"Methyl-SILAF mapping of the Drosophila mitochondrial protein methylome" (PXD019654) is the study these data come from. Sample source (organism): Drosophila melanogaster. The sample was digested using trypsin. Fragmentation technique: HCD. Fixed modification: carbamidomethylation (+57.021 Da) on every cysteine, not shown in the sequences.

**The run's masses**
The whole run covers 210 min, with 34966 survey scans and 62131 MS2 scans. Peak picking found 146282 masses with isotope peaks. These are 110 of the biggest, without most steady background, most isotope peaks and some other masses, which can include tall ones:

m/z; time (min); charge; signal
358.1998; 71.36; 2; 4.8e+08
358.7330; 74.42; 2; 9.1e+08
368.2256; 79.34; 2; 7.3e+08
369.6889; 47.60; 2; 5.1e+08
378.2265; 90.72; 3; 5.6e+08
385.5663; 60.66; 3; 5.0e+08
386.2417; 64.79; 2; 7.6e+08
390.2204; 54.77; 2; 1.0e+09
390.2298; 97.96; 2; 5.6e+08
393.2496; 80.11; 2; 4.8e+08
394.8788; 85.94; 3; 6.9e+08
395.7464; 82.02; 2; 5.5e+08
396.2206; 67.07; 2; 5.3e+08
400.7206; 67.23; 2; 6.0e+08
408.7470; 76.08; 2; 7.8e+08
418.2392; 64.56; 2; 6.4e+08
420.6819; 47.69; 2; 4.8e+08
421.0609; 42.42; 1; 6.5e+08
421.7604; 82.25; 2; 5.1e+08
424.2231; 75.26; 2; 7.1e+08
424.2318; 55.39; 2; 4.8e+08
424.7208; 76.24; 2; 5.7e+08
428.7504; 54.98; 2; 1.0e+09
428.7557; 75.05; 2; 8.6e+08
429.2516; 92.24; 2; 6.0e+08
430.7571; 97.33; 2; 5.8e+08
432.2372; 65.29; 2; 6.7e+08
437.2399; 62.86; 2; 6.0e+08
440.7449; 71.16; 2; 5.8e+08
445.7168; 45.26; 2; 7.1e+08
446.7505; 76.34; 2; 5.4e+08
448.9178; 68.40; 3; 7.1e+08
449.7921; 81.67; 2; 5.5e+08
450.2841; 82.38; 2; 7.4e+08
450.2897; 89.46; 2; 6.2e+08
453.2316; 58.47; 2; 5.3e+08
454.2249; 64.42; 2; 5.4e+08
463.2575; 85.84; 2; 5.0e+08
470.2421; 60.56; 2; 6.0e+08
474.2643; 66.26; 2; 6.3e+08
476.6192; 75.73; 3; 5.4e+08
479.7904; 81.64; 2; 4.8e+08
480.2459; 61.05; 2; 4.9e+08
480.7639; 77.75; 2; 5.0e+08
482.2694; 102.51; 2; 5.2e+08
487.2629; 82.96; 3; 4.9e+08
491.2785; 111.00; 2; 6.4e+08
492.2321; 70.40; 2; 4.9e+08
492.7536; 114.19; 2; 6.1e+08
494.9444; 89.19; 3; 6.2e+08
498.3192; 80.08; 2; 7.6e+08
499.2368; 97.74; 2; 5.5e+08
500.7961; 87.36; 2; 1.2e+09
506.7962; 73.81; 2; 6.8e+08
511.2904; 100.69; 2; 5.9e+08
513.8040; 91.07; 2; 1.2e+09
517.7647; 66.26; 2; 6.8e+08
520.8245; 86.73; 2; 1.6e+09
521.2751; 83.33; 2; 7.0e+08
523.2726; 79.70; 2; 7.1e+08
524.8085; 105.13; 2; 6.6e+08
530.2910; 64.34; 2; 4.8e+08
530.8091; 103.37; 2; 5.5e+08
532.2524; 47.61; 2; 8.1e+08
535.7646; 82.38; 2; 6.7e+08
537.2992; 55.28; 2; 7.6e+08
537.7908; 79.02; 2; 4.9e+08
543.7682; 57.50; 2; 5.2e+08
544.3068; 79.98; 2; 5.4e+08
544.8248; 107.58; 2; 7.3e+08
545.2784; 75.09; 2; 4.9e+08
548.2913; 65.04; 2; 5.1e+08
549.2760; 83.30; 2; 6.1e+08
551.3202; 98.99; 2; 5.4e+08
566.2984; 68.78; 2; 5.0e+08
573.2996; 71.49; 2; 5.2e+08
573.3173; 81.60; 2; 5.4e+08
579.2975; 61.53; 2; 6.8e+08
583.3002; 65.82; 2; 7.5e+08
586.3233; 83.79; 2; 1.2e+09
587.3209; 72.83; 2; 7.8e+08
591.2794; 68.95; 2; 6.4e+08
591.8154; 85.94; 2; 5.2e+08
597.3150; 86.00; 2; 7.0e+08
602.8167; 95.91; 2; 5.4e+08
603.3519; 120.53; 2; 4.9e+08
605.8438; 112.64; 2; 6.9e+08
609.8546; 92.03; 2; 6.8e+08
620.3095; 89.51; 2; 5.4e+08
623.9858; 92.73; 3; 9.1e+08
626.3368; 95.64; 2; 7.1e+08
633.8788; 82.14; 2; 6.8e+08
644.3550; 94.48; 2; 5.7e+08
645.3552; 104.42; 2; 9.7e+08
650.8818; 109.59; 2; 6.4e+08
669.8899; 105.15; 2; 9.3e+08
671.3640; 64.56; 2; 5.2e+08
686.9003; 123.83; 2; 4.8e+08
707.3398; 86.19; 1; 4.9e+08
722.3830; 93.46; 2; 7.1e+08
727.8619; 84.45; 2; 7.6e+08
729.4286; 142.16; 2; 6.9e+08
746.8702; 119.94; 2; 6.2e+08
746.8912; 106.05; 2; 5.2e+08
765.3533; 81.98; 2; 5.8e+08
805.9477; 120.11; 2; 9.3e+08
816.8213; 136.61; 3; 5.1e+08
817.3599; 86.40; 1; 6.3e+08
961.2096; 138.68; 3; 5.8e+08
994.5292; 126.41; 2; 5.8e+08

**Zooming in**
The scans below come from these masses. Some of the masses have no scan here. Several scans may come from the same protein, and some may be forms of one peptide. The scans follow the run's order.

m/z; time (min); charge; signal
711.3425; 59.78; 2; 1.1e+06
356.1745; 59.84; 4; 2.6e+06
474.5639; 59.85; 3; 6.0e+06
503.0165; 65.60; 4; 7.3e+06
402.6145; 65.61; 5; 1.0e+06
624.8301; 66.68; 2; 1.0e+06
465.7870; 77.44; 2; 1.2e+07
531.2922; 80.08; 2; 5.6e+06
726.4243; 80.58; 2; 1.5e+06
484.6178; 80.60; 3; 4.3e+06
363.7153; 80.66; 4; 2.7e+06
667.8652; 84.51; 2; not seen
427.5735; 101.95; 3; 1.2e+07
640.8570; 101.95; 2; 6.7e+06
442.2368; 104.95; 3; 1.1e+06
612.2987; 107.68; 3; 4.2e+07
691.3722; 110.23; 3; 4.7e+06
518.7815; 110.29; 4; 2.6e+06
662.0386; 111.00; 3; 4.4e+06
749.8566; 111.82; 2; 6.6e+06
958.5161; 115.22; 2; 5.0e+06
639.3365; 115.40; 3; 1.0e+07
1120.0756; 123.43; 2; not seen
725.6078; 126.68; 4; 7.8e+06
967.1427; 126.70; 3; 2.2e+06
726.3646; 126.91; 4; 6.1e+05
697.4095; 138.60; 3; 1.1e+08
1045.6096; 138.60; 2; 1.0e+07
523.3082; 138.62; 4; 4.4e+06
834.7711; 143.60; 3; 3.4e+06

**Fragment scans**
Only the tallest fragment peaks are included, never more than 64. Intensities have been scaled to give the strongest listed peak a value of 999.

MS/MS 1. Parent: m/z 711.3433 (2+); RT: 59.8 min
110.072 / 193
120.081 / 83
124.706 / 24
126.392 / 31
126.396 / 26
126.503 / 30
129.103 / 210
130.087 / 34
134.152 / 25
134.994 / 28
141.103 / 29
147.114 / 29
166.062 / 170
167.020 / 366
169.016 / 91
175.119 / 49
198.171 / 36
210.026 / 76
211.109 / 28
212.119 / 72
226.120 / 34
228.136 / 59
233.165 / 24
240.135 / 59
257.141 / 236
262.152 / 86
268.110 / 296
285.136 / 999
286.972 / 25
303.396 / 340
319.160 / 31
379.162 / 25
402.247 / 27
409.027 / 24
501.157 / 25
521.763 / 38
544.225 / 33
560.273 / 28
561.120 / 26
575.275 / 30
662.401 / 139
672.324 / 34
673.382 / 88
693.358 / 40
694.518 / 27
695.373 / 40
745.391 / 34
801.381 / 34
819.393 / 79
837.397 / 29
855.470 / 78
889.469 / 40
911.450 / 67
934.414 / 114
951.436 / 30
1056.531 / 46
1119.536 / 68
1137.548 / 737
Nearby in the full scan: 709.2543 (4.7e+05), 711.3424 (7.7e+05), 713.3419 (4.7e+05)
Peak annotations: 147.114 = y1 +K, 319.160 = y3 +DG, 695.373 = y6 +TKF, 911.450 = y8 +TD, 1137.548 = y10 +PE, 285.136 = b2 +FH, 129.103 = y1-H2O, 130.087 = y1-NH3, 1119.536 = y10-H2O, 560.273 = y10-H2O++, 257.141 = a2, 544.225 = internal PETDT, 672.324 = internal PETDTK, 110.072 = H immonium, 120.081 = F immonium
Peptide candidates:
- FHPETDTKFDGK (90%)

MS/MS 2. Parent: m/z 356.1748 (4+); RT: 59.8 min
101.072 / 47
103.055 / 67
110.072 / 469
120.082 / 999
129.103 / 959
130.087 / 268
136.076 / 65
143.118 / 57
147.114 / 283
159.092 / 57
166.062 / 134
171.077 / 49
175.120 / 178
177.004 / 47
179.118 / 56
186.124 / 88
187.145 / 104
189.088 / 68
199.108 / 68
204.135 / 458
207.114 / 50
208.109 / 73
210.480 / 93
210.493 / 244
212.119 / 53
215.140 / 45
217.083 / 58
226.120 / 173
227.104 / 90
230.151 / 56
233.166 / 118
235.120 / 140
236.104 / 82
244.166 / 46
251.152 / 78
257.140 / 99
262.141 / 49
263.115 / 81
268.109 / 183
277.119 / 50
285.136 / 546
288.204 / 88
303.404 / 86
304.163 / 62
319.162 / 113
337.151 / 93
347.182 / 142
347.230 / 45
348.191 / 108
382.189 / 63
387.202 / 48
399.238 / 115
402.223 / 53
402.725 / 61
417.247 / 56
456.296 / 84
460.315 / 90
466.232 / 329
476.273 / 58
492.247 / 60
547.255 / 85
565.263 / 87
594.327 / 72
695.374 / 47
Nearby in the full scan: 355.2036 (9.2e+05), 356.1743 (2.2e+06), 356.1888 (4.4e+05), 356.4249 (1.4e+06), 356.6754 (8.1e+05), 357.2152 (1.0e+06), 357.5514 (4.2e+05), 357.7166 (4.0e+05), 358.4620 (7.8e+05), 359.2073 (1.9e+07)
The same neutral mass as scan 1, in a different charge state and at about the same time. The peaks in common include scan 1's b2, y1, y3 and y6.
Peak annotations: 147.114 = y1 +K, 204.135 = y2 +G, 319.162 = y3 +D, 466.232 = y4 +F, 594.327 = y5 +K, 695.374 = y6 +T, 348.191 = y6++, 285.136 = b2 +FH, 382.189 = b3 +P, 129.103 = y1-H2O, 130.087 = y1-NH3, 186.124 = y2-H2O, 257.140 = a2, 189.088 = internal TD-CO, 199.108 = internal PE-CO, 217.083 = internal TD, 227.104 = internal PE, 230.151 = internal TK, 235.120 = internal HP, 492.247 = internal DTKF, 110.072 = H immonium, 120.082 = F immonium
Peptide candidates:
- FHPETDTKFDGK (99%)

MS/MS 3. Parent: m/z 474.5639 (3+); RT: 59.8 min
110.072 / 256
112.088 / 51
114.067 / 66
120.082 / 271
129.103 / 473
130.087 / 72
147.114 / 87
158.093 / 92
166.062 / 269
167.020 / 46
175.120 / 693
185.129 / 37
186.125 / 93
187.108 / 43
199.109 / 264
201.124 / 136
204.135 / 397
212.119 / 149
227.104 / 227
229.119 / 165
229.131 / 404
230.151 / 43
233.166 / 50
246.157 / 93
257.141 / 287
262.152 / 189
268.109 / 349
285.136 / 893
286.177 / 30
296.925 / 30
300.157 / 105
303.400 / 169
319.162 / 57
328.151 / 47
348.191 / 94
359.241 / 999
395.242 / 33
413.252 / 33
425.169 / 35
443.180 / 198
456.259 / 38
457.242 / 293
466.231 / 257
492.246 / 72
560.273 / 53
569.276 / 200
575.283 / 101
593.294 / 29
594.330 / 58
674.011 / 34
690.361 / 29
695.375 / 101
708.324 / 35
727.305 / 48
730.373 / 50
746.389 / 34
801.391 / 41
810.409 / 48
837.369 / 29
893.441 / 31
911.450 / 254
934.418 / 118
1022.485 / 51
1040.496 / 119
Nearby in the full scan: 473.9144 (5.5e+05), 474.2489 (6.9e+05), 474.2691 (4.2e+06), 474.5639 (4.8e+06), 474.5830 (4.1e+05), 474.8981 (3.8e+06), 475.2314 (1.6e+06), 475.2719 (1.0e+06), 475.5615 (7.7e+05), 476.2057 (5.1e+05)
Same neutral mass as scan 2, in a different charge state and at about the same time. Shared peaks include scan 2's b2, y1, y2, y3, y4, y5, y6 and y6++.
Peak annotations: 147.114 = y1 +K, 204.135 = y2 +G, 319.162 = y3 +D, 466.231 = y4 +F, 594.330 = y5 +K, 695.375 = y6 +T, 348.191 = y6++, 810.409 = y7 +D, 911.450 = y8 +T, 1040.496 = y9 +E, 569.276 = y10++ +P, 285.136 = b2 +FH, 727.305 = b6, 129.103 = y1-H2O, 130.087 = y1-NH3, 186.125 = y2-H2O, 187.108 = y2-NH3, 893.441 = y8-H2O, 1022.485 = y9-H2O, 560.273 = y10-H2O++, 257.141 = a2, 328.151 = internal PET, 443.180 = internal PETD, 492.246 = internal DTKF, 110.072 = H immonium, 120.082 = F immonium
Peptide candidates:
- FHPETDTKFDGK (99%)

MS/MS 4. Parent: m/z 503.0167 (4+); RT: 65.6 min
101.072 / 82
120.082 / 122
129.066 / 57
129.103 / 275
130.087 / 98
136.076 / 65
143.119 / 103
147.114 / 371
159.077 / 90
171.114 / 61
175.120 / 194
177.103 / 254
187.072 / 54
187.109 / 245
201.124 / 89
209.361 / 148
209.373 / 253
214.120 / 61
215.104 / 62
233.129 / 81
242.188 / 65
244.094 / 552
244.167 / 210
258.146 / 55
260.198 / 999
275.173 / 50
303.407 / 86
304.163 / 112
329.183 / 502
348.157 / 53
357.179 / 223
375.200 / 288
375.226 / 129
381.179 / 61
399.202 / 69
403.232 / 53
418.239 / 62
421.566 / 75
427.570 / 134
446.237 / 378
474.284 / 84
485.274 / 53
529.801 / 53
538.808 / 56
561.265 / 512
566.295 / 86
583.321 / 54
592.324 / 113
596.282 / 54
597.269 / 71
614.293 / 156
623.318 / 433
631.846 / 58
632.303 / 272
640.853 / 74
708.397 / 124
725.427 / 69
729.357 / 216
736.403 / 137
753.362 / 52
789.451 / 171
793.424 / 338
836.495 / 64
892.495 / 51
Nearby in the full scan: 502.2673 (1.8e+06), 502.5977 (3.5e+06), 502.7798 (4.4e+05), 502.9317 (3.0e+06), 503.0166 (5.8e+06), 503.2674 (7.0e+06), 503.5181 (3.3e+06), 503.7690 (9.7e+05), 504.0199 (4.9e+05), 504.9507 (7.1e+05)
Peak annotations: 175.120 = y1 +R, 304.163 = y2 +E, 375.200 = y3 +A, 446.237 = y4 +A, 561.265 = y5 +D, 632.303 = y6 +A, 729.357 = y7 +P, 474.284 = b4, 708.397 = b6 +PH, 836.495 = b7 +K, 592.324 = b10++ +PYS, 640.853 = b11++ +P, 427.570 = b11+++, 614.293 = y6-H2O, 583.321 = b10-H2O++, 631.846 = b11-H2O++, 177.103 = a2, 348.157 = internal PYS, 381.179 = internal PPAD, 120.082 = F immonium, 136.076 = Y immonium
Peptide candidates:
- GFLRPHKPYSPPADAAER (99%)
Apparently also in the isolation window: VNNASQVGLGYQQK (3+, m/z 502.60): 147.114 = y1, 214.120 = b2, 275.173 = y2, 399.202 = b4, 403.232 = y3, 566.295 = y4, 623.318 = y5, 736.403 = y6, 793.424 = y7, 892.495 = y8

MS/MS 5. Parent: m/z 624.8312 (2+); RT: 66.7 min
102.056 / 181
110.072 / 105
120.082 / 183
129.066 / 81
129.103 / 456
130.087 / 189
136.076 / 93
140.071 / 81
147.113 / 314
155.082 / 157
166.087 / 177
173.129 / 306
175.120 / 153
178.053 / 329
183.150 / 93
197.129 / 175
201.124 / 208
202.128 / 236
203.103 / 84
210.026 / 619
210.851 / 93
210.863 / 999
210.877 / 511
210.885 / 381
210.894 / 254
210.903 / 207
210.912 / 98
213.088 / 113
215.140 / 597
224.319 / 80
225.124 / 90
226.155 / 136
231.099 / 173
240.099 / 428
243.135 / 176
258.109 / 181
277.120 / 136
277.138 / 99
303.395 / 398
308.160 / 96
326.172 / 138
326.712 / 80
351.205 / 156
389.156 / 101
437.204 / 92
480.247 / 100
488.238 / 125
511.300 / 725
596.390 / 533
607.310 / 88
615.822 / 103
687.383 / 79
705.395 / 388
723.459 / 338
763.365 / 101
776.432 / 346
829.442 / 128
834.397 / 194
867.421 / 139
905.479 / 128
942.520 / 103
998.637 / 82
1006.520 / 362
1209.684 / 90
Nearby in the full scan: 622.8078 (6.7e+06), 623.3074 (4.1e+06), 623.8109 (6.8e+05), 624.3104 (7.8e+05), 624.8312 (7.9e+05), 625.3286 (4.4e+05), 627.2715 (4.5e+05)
Peak annotations: 147.113 = y1 +K, 351.205 = y3 +FG, 480.247 = y4 +E, 705.395 = y6 +PK, 776.432 = y7 +A, 905.479 = y8 +E, 1006.520 = y9 +T, 243.135 = b2 +EL, 129.103 = y1-H2O, 130.087 = y1-NH3, 687.383 = y6-H2O, 225.124 = b2-H2O, 326.172 = b3-H2O, 102.056 = a1, 215.140 = a2, 615.822 = p-H2O++, 120.082 = F immonium
Peptide candidates:
- ELTEAPKEFGK (99%)

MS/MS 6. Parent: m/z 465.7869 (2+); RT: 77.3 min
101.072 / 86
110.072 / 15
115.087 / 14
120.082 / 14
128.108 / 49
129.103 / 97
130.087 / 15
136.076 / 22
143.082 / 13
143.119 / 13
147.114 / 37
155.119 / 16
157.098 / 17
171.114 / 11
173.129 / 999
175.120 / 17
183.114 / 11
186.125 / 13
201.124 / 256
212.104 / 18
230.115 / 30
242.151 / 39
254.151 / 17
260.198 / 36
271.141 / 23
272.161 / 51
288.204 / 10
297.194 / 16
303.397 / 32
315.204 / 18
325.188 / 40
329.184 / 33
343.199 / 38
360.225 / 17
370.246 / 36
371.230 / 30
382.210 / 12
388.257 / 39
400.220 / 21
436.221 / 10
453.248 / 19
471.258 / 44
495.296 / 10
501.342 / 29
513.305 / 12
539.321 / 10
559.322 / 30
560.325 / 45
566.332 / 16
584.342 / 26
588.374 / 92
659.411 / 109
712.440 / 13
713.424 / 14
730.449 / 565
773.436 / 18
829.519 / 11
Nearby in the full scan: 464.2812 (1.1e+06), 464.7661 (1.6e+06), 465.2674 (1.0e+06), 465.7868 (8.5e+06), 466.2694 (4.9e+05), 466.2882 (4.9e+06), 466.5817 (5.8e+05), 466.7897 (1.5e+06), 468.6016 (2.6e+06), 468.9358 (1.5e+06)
Peak annotations: 147.114 = y1 +K, 260.198 = y2 +L, 388.257 = y3 +Q, 501.342 = y4 +L, 588.374 = y5 +S, 659.411 = y6 +A, 730.449 = y7 +A, 829.519 = y8 +V, 201.124 = b2 +TV, 272.161 = b3 +A, 343.199 = b4 +A, 129.103 = y1-H2O, 130.087 = y1-NH3, 370.246 = y3-H2O, 371.230 = y3-NH3, 712.440 = y7-H2O, 713.424 = y7-NH3, 183.114 = b2-H2O, 254.151 = b3-H2O, 325.188 = b4-H2O, 173.129 = a2, 315.204 = a4, 115.087 = internal AA-CO, 143.082 = internal AA, 143.119 = internal VA-CO, 171.114 = internal VA, 212.104 = internal AAS-H2O, 230.115 = internal AAS, 242.151 = internal LQ, 329.184 = internal SLQ, 400.220 = internal ASLQ, 101.072 = Q immonium
Peptide candidates:
- TVAASLQLK (99%)

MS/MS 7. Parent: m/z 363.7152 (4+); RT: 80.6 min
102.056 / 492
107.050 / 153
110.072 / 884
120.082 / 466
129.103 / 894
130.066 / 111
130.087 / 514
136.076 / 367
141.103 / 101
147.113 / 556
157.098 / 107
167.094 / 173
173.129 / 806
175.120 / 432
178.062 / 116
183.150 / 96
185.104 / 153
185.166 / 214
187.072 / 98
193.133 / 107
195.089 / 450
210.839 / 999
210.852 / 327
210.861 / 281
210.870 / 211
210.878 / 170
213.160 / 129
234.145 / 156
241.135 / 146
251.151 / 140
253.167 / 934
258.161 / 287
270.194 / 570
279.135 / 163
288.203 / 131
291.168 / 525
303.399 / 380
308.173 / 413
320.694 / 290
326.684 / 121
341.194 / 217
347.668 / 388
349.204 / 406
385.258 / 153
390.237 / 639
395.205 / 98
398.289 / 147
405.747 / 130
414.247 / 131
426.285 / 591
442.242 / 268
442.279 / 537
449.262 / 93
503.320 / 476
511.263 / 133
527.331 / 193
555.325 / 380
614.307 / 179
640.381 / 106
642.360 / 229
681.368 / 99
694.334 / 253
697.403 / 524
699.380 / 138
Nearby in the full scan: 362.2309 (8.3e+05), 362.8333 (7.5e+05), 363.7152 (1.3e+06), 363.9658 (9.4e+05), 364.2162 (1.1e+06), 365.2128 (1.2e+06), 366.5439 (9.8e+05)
Peak annotations: 147.113 = y1 +K, 234.145 = y2 +S, 291.168 = y3 +G, 390.237 = y4 +V, 503.320 = y5 +I, 640.381 = y6 +H, 320.694 = y6++, 697.403 = y7 +G, 349.204 = y7++, 405.747 = y8++ +L, 449.262 = y9++ +S, 270.194 = b2 +IR, 426.285 = b4 +VG, 555.325 = b5 +E, 642.360 = b6 +S, 129.103 = y1-H2O, 130.087 = y1-NH3, 253.167 = b2-NH3, 398.289 = a4, 527.331 = a5, 308.173 = internal LGH, 395.205 = internal SLGH, 442.242 = internal RVGE, 102.056 = E immonium, 110.072 = H immonium
Peptide candidates:
- IRVGESLGHIVGSK (99%)

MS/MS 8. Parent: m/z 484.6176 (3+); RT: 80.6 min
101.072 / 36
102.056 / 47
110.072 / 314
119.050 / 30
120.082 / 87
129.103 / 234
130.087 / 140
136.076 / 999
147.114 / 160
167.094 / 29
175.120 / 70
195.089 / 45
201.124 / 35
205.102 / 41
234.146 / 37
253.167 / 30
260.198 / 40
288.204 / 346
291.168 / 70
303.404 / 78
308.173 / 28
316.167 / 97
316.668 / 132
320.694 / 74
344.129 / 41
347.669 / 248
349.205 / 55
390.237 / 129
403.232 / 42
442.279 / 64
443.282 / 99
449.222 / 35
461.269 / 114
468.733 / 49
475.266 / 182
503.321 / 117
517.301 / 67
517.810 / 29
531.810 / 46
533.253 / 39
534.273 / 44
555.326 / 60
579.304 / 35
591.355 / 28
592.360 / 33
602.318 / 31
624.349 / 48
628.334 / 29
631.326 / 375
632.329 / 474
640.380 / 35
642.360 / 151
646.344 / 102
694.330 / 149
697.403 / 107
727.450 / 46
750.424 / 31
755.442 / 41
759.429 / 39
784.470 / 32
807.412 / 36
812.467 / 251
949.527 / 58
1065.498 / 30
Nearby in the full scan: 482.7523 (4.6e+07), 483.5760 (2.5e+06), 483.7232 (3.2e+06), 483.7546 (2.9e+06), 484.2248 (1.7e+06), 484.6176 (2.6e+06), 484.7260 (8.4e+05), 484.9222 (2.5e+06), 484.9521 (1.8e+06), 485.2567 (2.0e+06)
The same neutral mass as scan 7, in a different charge state and at about the same time. Recurring here: scan 7's y2, y3, y4, y5, y6, y6++, y7 and y7++.
Peak annotations: 147.114 = y1 +K, 234.146 = y2 +S, 291.168 = y3 +G, 390.237 = y4 +V, 503.321 = y5 +I, 640.380 = y6 +H, 320.694 = y6++, 697.403 = y7 +G, 349.205 = y7++, 555.326 = b5, 642.360 = b6 +S, 755.442 = b7 +L, 812.467 = b8 +G, 949.527 = b9 +H, 475.266 = b9++, 531.810 = b10++ +I, 129.103 = y1-H2O, 130.087 = y1-NH3, 253.167 = b2-NH3, 624.349 = b6-H2O, 727.450 = a7, 784.470 = a8, 308.173 = internal LGH, 102.056 = E immonium, 110.072 = H immonium
Peptide candidates:
- IRVGESLGHIVGSK (99%)
Apparently also in the isolation window: HRDLGDLEEQLK (3+, m/z 484.92): 260.198 = y2, 517.301 = y4, 579.304 = b5, 646.344 = y5, 694.330 = b6, 759.429 = y6, 807.412 = b7, 1065.498 = b9

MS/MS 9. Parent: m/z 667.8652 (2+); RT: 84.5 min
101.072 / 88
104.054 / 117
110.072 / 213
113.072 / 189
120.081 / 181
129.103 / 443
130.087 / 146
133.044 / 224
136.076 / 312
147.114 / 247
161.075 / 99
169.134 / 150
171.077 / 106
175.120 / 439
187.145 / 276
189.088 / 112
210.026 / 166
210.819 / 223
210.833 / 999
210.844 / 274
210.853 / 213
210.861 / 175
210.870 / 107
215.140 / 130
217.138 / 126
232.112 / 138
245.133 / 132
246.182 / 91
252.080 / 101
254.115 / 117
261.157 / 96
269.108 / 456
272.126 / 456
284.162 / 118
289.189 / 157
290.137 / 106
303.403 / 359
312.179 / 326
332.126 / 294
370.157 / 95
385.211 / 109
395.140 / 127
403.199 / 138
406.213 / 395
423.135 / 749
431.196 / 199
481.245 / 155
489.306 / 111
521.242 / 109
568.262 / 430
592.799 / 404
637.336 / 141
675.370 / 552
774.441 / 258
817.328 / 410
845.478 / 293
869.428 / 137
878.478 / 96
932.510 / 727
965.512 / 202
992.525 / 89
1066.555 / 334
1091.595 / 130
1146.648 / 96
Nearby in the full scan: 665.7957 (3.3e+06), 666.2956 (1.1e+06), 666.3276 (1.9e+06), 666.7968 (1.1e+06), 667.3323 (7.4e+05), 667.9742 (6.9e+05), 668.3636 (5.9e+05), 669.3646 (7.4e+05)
Peak annotations: 147.114 = y1 +K, 289.189 = y3 +AA, 489.306 = y5 +SI, 675.370 = y7 +GE, 774.441 = y8 +V, 845.478 = y9 +A, 932.510 = y10 +S, 1146.648 = y12 +TI, 189.088 = b2 +TS, 290.137 = b3 +T, 129.103 = y1-H2O, 130.087 = y1-NH3, 171.077 = b2-H2O, 272.126 = b3-H2O, 385.211 = b4-H2O
Peptide candidates:
- TSTISAVGESIAAK (99%)

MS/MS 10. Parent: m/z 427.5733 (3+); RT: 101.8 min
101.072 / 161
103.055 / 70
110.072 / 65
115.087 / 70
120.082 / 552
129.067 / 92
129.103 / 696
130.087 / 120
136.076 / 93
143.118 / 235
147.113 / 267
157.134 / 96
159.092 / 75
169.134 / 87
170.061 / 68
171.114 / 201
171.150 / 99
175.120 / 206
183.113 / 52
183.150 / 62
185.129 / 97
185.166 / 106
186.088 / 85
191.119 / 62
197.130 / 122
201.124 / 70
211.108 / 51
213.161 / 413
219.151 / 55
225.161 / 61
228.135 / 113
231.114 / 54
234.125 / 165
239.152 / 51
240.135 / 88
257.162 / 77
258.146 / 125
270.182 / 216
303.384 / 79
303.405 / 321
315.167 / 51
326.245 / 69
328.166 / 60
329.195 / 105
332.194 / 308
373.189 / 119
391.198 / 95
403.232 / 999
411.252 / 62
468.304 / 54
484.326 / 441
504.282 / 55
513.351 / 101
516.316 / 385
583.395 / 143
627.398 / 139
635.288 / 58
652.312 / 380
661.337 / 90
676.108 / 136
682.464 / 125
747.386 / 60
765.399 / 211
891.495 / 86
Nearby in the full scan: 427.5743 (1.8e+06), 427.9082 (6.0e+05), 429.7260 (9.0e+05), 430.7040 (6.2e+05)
Peak annotations: 147.113 = y1 +K, 332.194 = y3 +GQ, 403.232 = y4 +A, 516.316 = y5 +I, 891.495 = y8 +FDI, 652.312 = b5, 765.399 = b6 +I, 129.103 = y1-H2O, 130.087 = y1-NH3, 257.162 = y2-H2O, 258.146 = y2-NH3, 315.167 = y3-NH3, 373.189 = b3-NH3, 635.288 = b5-NH3, 747.386 = b6-H2O, 234.125 = a2, 391.198 = internal KFD, 504.282 = internal KFDI, 101.072 = Q immonium, 120.082 = F immonium
Peptide candidates:
- NFKFDIIAGQK (99%)

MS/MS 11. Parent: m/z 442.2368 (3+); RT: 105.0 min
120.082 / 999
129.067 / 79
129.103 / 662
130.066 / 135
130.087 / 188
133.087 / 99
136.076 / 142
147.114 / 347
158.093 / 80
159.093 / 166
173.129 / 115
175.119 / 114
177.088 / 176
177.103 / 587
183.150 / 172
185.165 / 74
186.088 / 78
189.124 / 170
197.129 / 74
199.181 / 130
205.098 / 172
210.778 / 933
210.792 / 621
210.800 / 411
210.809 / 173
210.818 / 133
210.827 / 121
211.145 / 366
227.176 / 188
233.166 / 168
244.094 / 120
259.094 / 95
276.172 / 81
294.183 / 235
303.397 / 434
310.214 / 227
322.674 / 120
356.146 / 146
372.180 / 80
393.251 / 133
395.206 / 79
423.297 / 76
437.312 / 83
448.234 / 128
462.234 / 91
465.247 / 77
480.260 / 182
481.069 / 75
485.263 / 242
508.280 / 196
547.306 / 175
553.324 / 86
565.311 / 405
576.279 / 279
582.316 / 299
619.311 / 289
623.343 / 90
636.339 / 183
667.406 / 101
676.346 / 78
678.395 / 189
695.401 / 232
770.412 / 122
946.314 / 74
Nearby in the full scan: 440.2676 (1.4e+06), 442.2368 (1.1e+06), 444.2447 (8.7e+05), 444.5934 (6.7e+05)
Peak annotations: 147.114 = y1 +K, 294.183 = y2 +F, 393.251 = y3 +V, 197.129 = y3++, 508.280 = y4 +D, 636.339 = y5 +Q, 205.098 = b2 +GF, 576.279 = b5 +KDQ, 129.103 = y1-H2O, 130.087 = y1-NH3, 276.172 = y2-H2O, 619.311 = y5-NH3, 158.093 = b3-H2O++, 177.103 = a2, 120.082 = F immonium
Peptide candidates:
- GFKDQIQDVFK (99%)

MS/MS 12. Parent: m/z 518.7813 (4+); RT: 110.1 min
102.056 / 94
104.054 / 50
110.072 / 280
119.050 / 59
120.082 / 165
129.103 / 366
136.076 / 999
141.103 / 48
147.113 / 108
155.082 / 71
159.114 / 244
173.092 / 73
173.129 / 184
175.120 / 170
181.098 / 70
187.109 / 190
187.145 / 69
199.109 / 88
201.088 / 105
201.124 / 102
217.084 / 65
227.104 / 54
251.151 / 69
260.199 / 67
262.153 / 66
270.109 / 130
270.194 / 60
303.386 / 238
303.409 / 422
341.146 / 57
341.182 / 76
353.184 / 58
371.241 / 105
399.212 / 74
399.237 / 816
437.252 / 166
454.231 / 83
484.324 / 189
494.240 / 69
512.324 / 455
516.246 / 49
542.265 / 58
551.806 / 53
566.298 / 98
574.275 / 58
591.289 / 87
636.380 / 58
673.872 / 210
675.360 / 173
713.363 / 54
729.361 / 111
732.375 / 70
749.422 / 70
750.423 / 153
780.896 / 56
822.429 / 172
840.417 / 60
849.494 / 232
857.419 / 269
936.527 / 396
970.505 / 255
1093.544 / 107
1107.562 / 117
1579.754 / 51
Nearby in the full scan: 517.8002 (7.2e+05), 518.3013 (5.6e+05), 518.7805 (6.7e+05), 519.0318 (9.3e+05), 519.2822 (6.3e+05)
Peak annotations: 175.120 = y1 +R, 437.252 = y3 +YV, 566.298 = y4 +E, 729.361 = y5 +Y, 857.419 = y6 +Q, 970.505 = y7 +I, 1107.562 = y8 +H, 732.375 = y11++ +ENL, 780.896 = y12++ +P, 270.194 = b2 +RI, 399.237 = b3 +E, 512.324 = b4 +L, 551.806 = b9++, 371.241 = a3, 484.324 = a4, 199.109 = internal PE-CO, 227.104 = internal PE, 251.151 = internal LH, 341.146 = internal PEN, 454.231 = internal LPEN, 494.240 = internal ENLH, 591.289 = internal PENLH, 102.056 = E immonium, 110.072 = H immonium, 136.076 = Y immonium
Peptide candidates:
- RIELPENLHIQYEYVR (99%)

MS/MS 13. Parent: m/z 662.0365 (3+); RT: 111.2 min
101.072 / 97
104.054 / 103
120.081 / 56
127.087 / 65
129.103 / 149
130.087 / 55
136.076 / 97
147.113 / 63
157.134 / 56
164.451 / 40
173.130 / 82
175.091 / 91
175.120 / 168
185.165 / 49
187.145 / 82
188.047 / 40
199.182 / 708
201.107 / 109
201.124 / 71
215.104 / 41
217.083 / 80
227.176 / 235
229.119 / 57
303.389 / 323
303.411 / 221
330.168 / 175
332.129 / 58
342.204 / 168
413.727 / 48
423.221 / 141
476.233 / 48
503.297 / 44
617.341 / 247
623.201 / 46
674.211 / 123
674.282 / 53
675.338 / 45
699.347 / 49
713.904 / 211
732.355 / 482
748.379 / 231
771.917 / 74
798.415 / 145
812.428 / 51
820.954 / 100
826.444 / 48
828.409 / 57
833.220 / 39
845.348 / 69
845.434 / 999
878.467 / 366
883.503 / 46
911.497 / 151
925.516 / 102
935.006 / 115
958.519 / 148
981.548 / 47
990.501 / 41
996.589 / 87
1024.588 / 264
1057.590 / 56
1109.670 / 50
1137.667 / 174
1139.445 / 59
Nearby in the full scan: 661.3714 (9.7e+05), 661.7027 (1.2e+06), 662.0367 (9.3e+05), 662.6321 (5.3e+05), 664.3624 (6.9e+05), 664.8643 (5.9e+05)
Peak annotations: 175.120 = y1 +R, 503.297 = y4 +SQI, 617.341 = y5 +N, 748.379 = y6 +M, 845.434 = y7 +P, 423.221 = y7++, 958.519 = y8 +L, 1057.590 = y9 +V, 713.904 = y12++ +NRV, 820.954 = y14++ +VD, 878.467 = y15++ +D, 935.006 = y16++ +L, 227.176 = b2 +LL, 342.204 = b3 +D, 826.444 = b7, 413.727 = b7++, 925.516 = b8 +V, 1024.588 = b9 +V, 1137.667 = b10 +L, 828.409 = y7-NH3, 199.182 = a2, 996.589 = a9, 1109.670 = a10, 201.124 = internal LD-CO, 215.104 = internal DV, 229.119 = internal LD, 101.072 = Q immonium, 104.054 = M immonium
Peptide candidates:
- LLDVDNRVVLPMNSQIR via the M+2 peak (99%)

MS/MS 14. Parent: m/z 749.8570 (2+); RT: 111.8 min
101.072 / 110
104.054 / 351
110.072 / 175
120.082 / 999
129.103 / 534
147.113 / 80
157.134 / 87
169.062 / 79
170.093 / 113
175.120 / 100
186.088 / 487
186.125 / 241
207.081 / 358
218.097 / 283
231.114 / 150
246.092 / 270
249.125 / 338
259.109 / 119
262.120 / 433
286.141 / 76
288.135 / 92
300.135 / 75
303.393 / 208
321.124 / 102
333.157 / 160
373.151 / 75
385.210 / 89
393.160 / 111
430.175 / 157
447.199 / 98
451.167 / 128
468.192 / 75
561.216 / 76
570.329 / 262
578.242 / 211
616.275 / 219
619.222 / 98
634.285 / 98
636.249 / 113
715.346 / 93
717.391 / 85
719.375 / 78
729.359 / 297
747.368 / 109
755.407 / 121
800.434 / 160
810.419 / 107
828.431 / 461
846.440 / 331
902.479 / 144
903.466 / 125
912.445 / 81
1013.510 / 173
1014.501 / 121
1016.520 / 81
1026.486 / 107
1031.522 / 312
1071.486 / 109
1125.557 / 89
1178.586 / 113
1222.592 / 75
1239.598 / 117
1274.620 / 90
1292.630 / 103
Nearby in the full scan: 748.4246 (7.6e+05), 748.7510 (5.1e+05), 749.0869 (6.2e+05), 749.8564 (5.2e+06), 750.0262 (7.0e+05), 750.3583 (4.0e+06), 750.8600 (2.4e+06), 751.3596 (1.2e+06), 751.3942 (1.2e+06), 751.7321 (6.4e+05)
Peak annotations: 207.081 = y2 +MG, 321.124 = y3 +N, 468.192 = y4 +F, 1222.592 = y12, 634.285 = b6, 747.368 = b7 +L, 846.440 = b8 +V, 903.466 = b9 +G, 1031.522 = b10 +Q, 1178.586 = b11 +F, 1292.630 = b12 +N, 451.167 = y4-NH3, 636.249 = y6-NH3, 259.109 = b2-H2O, 616.275 = b6-H2O, 729.359 = b7-H2O, 828.431 = b8-H2O, 1013.510 = b10-H2O, 1014.501 = b10-NH3, 1274.620 = b12-H2O, 249.125 = a2, 719.375 = a7, 186.088 = internal GQ, 186.125 = internal GK, 218.097 = internal NM-CO, 246.092 = internal NM, 262.120 = internal FN, 286.141 = internal GDL, 333.157 = internal GQF, 385.210 = internal GDLV, 393.160 = internal FNM, 447.199 = internal GQFN, 101.072 = Q immonium, 104.054 = M immonium, 120.082 = F immonium
Peptide candidates:
- EFGKGDLVGQFNMG (99%)

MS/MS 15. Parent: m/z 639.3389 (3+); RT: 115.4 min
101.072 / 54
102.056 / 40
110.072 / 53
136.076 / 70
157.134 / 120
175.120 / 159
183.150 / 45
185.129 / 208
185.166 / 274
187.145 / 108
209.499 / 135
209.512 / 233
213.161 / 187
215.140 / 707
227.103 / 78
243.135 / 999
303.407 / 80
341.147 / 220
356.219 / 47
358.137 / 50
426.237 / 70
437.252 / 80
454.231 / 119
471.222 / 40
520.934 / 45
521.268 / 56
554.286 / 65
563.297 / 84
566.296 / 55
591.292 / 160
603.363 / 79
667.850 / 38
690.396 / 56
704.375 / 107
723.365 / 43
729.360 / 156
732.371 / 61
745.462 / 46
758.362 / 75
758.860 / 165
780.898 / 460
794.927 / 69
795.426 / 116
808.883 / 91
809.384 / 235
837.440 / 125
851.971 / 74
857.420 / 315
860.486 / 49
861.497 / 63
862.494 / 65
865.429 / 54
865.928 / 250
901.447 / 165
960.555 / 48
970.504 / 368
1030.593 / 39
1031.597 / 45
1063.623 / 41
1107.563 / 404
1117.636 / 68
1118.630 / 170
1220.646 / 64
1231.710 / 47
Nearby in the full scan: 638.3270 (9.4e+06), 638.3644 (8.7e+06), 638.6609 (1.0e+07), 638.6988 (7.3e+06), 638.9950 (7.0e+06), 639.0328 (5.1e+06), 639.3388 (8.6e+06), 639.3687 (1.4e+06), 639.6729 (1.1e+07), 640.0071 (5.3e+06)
Against scan 12, the neutral mass is about 156.10 Da lighter. Shared peaks include scan 12's y3, y4, y5, y6, y7, y8, y11++ and y12++. Shifted by that mass: scan 12's b3 to 243.135 (b2 here), b4 to 356.219 (b3 here).
Peak annotations: 175.120 = y1 +R, 437.252 = y3 +YV, 566.296 = y4 +E, 729.360 = y5 +Y, 857.420 = y6 +Q, 970.504 = y7 +I, 1107.563 = y8 +H, 554.286 = y8++, 1220.646 = y9 +L, 667.850 = y10++ +N, 732.371 = y11++ +E, 780.898 = y12++ +P, 520.934 = y12+++, 837.440 = y13++ +L, 243.135 = b2 +IE, 356.219 = b3 +L, 723.365 = y11-H2O++, 215.140 = a2, 227.103 = internal PE, 341.147 = internal PEN, 454.231 = internal LPEN, 591.292 = internal PENLH, 704.375 = internal PENLHI, 101.072 = Q immonium, 102.056 = E immonium, 110.072 = H immonium, 136.076 = Y immonium, 521.268 = y12+++ iso1
Peptide candidates:
- IELPENLHIQYEYVR (99%)

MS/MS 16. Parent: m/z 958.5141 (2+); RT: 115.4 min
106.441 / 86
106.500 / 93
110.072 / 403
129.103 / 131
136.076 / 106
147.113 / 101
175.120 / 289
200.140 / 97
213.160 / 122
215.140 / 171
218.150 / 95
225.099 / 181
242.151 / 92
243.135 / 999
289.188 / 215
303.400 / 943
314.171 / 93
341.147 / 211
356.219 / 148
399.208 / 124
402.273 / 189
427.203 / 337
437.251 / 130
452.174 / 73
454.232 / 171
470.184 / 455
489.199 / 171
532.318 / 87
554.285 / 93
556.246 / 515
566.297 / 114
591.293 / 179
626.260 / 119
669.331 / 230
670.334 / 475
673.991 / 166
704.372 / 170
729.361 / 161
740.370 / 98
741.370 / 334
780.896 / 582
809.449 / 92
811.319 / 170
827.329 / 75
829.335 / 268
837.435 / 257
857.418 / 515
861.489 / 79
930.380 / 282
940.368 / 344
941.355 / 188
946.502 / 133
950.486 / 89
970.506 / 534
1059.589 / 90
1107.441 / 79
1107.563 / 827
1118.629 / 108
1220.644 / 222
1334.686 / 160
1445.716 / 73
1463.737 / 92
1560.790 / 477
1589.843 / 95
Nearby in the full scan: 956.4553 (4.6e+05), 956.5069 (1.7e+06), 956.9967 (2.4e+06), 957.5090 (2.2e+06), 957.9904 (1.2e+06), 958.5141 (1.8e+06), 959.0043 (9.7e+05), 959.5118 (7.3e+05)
Same neutral mass as scan 15, in a different charge state and at about the same time. The peaks in common include that scan's y5, y6, y7, y8, y8++, y9, y12++ and y13++.
Peak annotations: 175.120 = y1 +R, 437.251 = y3 +YV, 566.297 = y4 +E, 729.361 = y5 +Y, 857.418 = y6 +Q, 970.506 = y7 +I, 1107.563 = y8 +H, 554.285 = y8++, 1220.644 = y9 +L, 1334.686 = y10 +N, 1463.737 = y11 +E, 1560.790 = y12 +P, 780.896 = y12++, 837.435 = y13++ +L, 243.135 = b2 +IE, 356.219 = b3 +L, 809.449 = b7, 946.502 = b8 +H, 1059.589 = b9 +I, 1445.716 = y11-H2O, 215.140 = a2, 242.151 = internal IQ, 341.147 = internal PEN, 454.232 = internal LPEN, 591.293 = internal PENLH, 704.372 = internal PENLHI, 110.072 = H immonium, 136.076 = Y immonium
Peptide candidates:
- IELPENLHIQYEYVR (90%)

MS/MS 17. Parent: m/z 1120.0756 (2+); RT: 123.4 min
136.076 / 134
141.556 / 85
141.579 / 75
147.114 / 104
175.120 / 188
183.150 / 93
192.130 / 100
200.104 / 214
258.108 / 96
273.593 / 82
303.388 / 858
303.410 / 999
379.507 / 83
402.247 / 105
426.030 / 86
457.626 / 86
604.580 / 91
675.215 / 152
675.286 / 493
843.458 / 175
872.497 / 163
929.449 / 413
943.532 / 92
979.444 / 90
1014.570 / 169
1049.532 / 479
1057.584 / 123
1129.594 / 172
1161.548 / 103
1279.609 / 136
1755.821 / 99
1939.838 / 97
Peak annotations: nothing assigned
Peptide candidates: no confident match

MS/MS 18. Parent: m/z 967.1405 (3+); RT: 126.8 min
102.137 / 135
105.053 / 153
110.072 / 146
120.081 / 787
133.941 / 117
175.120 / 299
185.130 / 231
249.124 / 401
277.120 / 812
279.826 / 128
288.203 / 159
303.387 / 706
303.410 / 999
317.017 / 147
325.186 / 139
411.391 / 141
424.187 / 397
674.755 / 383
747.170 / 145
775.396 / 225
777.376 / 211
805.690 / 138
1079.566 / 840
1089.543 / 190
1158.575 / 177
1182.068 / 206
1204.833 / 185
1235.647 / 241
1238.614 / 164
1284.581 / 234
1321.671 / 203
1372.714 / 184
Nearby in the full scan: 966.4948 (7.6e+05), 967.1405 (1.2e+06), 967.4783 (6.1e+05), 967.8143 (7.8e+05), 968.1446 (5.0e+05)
Peak annotations: 175.120 = y1 +R, 288.203 = y2 +L, 1079.566 = y9, 1235.647 = y11 +GV, 1372.714 = y12 +H, 1089.543 = y18++, 1182.068 = y20++ +NA, 1238.614 = y21++ +L, 277.120 = b2 +FE, 424.187 = b3 +F, 249.124 = a2, 110.072 = H immonium, 120.081 = F immonium
Peptide candidates:
- FEFLNACFQELQHGVPNSQVHELR (90%)

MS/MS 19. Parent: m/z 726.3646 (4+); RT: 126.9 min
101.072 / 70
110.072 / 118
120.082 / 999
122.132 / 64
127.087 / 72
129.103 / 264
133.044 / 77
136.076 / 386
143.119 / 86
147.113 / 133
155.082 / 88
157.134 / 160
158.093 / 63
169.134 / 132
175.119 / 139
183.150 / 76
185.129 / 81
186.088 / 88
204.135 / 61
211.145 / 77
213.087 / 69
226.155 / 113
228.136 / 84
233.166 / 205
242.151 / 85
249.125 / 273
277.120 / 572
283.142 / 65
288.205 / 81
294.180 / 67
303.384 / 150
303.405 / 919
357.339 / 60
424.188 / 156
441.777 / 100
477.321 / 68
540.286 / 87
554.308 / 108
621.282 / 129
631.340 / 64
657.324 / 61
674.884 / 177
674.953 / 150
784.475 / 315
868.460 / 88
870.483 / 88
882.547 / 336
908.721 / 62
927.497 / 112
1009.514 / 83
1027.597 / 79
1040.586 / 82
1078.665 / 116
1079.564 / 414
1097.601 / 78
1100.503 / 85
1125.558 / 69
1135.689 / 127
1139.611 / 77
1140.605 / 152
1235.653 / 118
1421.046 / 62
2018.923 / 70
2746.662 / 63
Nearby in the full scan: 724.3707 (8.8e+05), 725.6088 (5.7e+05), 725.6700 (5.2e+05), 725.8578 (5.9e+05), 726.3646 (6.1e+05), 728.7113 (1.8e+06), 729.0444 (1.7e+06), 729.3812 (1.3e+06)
Peak annotations: 175.119 = y1 +R, 288.205 = y2 +L, 554.308 = y4 +HE, 868.460 = y7 +SQV, 1079.564 = y9 +PN, 540.286 = y9++, 1235.653 = y11 +GV, 1009.514 = y17++, 277.120 = b2 +FE, 424.188 = b3 +F, 158.093 = y1-NH3, 249.125 = a2, 101.072 = Q immonium, 110.072 = H immonium, 120.082 = F immonium, 133.044 = C(cam) immonium
Peptide candidates:
- FEFLNACFQELQHGVPNSQVHELR via the M+3 peak (85%)

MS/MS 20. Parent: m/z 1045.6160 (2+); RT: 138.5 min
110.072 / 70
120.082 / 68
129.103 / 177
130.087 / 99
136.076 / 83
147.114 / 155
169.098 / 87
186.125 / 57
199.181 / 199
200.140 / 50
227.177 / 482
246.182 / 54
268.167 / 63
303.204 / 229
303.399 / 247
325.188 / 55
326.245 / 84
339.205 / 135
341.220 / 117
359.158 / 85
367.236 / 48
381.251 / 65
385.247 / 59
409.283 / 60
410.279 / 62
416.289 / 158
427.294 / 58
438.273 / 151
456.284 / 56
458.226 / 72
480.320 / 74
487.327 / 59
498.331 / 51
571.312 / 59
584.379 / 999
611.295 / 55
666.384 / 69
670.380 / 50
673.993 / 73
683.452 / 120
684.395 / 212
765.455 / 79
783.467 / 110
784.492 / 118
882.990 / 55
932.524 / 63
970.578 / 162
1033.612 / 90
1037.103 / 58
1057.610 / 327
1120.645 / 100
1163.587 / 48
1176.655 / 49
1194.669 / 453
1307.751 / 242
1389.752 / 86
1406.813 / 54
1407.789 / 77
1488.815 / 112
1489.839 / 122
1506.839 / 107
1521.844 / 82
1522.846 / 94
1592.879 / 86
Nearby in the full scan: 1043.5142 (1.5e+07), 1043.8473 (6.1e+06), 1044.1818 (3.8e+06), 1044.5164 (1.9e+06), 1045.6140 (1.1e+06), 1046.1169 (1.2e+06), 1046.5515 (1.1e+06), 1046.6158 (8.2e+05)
Peak annotations: 147.114 = y1 +K, 246.182 = y2 +V, 303.204 = y3 +G, 416.289 = y4 +L, 487.327 = y5 +A, 584.379 = y6 +P, 683.452 = y7 +V, 784.492 = y8 +T, 970.578 = y9 +W, 1057.610 = y10 +S, 1194.669 = y11 +H, 1307.751 = y12 +I, 1406.813 = y13 +V, 1521.844 = y14 +D, 1592.879 = y15 +A, 882.990 = y17++ +TA, 932.524 = y18++ +V, 227.177 = b2 +IL, 326.245 = b3 +V, 427.294 = b4 +T, 498.331 = b5 +A, 684.395 = b7 +AD, 783.467 = b8 +V, 1033.612 = b10 +IH, 1120.645 = b11 +S, 1506.839 = b14 +WTV, 129.103 = y1-H2O, 130.087 = y1-NH3, 1176.655 = y11-H2O, 409.283 = b4-H2O, 480.320 = b5-H2O, 666.384 = b7-H2O, 765.455 = b8-H2O, 1389.752 = b13-H2O, 199.181 = a2, 1037.103 = p-NH3++, 169.098 = internal PA, 268.167 = internal VPA, 339.205 = internal PALG, 341.220 = internal ALGV, 359.158 = internal TAAD, 381.251 = internal VPAL, 385.247 = internal LVTA, 438.273 = internal PALGV, 110.072 = H immonium, 1522.846 = y14 iso1
Peptide candidates:
- ILVTAADVIHSWTVPALGVK (90%)

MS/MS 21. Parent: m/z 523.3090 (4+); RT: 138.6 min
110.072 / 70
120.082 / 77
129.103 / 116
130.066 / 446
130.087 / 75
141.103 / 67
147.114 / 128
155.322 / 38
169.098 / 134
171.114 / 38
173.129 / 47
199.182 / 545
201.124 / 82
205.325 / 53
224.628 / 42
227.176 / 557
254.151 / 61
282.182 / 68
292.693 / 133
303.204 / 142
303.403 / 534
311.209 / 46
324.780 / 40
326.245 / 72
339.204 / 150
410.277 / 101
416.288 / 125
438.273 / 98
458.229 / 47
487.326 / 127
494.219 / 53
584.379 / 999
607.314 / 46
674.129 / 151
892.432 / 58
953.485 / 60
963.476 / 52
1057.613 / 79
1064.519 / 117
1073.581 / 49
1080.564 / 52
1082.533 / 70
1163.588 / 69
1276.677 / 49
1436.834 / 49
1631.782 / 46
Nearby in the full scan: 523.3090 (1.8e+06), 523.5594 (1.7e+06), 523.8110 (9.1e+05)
The same neutral mass as scan 20, at another charge and at about the same time. Shared peaks include scan 20's b2, b3, y1, y3, y4, y5, y6 and y10.
Peak annotations: 147.114 = y1 +K, 303.204 = y3 +GV, 416.288 = y4 +L, 487.326 = y5 +A, 584.379 = y6 +P, 292.693 = y6++, 1057.613 = y10, 227.176 = b2 +IL, 326.245 = b3 +V, 129.103 = y1-H2O, 130.087 = y1-NH3, 199.182 = a2, 141.103 = internal PA-CO, 169.098 = internal PA, 171.114 = internal LG, 173.129 = internal VT-CO, 201.124 = internal VT, 282.182 = internal PAL, 339.204 = internal PALG, 438.273 = internal PALGV, 110.072 = H immonium
Peptide candidates:
- ILVTAADVIHSWTVPALGVK (90%)

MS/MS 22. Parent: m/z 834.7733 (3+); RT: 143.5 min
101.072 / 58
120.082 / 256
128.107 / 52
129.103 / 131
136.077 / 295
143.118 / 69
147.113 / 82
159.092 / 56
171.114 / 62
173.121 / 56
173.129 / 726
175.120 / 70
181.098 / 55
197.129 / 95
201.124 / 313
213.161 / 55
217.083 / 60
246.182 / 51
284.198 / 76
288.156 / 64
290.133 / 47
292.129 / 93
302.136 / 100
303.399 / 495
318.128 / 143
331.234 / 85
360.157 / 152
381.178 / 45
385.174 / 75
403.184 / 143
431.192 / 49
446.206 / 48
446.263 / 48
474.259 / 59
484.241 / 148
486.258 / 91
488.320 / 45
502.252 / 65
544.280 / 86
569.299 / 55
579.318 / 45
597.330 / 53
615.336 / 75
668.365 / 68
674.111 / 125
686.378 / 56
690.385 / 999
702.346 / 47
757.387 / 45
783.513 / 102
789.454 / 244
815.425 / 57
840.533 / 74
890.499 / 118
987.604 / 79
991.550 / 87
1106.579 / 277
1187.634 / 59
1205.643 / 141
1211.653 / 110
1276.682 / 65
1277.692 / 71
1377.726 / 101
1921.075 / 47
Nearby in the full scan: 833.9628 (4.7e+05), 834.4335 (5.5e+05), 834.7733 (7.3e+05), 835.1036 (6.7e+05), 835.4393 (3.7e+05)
Peak annotations: 147.113 = y1 +K, 331.234 = y3 +AL, 446.263 = y4 +D, 690.385 = y6 +PF, 789.454 = y7 +V, 890.499 = y8 +T, 991.550 = y9 +T, 1106.579 = y10 +D, 1205.643 = y11 +V, 1276.682 = y12 +A, 1377.726 = y13 +T, 201.124 = b2 +TV, 288.156 = b3 +S, 403.184 = b4 +D, 502.252 = b5 +V, 615.336 = b6 +I, 686.378 = b7 +A, 129.103 = y1-H2O, 1187.634 = y11-H2O, 385.174 = b4-H2O, 484.241 = b5-H2O, 597.330 = b6-H2O, 668.365 = b7-H2O, 815.425 = b8-H2O, 173.129 = a2, 474.259 = a5, 143.118 = internal AV-CO, 171.114 = internal AV, 197.129 = internal VP, 213.161 = internal VI, 217.083 = internal DT, 284.198 = internal VIA, 292.129 = internal YQ, 302.136 = internal VSD, 318.128 = internal DTT, 360.157 = internal PFD, 431.192 = internal PFDA, 544.280 = internal PFDAL, 101.072 = Q immonium, 120.082 = F immonium, 136.077 = Y immonium, 1277.692 = y12 iso1
Peptide candidates:
- TVSDVIAFYQTAVDTTVPFDALK via the M+1 peak (99%)

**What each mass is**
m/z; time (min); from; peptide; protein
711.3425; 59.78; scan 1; FHPETDTKFDGK; mRpL50
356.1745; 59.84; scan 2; FHPETDTKFDGK; mRpL50
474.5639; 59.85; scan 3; FHPETDTKFDGK; mRpL50
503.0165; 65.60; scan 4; GFLRPHKPYSPPADAAER; mRpL50
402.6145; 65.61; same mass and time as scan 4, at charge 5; GFLRPHKPYSPPADAAER; mRpL50
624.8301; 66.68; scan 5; ELTEAPKEFGK; Pisd
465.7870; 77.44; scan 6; TVAASLQLK; mRpL50
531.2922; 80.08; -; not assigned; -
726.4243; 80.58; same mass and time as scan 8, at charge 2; IRVGESLGHIVGSK; Pisd
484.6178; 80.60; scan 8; IRVGESLGHIVGSK; Pisd
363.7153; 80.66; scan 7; IRVGESLGHIVGSK; Pisd
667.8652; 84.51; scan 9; TSTISAVGESIAAK; mRpL50
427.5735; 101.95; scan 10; NFKFDIIAGQK; Pisd
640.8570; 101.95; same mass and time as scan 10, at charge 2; NFKFDIIAGQK; Pisd
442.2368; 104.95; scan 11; GFKDQIQDVFK; eIF4A
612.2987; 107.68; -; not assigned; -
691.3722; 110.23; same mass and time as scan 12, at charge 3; RIELPENLHIQYEYVR; mRpL50
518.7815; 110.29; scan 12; RIELPENLHIQYEYVR; mRpL50
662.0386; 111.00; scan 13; LLDVDNRVVLPMNSQIR via the M+2 peak; mt:CoII
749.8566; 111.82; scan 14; EFGKGDLVGQFNMG; Pisd
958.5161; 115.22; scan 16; IELPENLHIQYEYVR; mRpL50
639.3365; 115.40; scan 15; IELPENLHIQYEYVR; mRpL50
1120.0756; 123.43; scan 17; not assigned; -
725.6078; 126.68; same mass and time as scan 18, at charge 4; FEFLNACFQELQHGVPNSQVHELR; mRpL50
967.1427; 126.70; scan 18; FEFLNACFQELQHGVPNSQVHELR; mRpL50
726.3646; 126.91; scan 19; FEFLNACFQELQHGVPNSQVHELR via the M+3 peak; mRpL50
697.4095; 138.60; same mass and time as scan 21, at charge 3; ILVTAADVIHSWTVPALGVK; mt:CoII
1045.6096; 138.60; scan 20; ILVTAADVIHSWTVPALGVK; mt:CoII
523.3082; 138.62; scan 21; ILVTAADVIHSWTVPALGVK; mt:CoII
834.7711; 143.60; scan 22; TVSDVIAFYQTAVDTTVPFDALK via the M+1 peak; mRpL50

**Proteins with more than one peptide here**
- Scans 1, 2, 3, 4, 6, 9, 12, 15, 16, 18, 19 and 22: 8 peptides of Large ribosomal subunit protein mL50 (mRpL50, Q9V3E3). These scans cover residues 33-64, 67-75 and 86-160 of its 189 residues.
- Scans 5, 7, 8, 10 and 14: 4 peptides of Phosphatidylserine decarboxylase proenzyme, mitochondrial (Pisd, Q9VCE0). These scans cover residues 391-411 and 423-447 of its 447 residues.
- Scans 13, 20 and 21: 2 peptides of Cytochrome c oxidase subunit 2 (mt:CoII, P00408). These scans cover residues 135-171 of its 228 residues.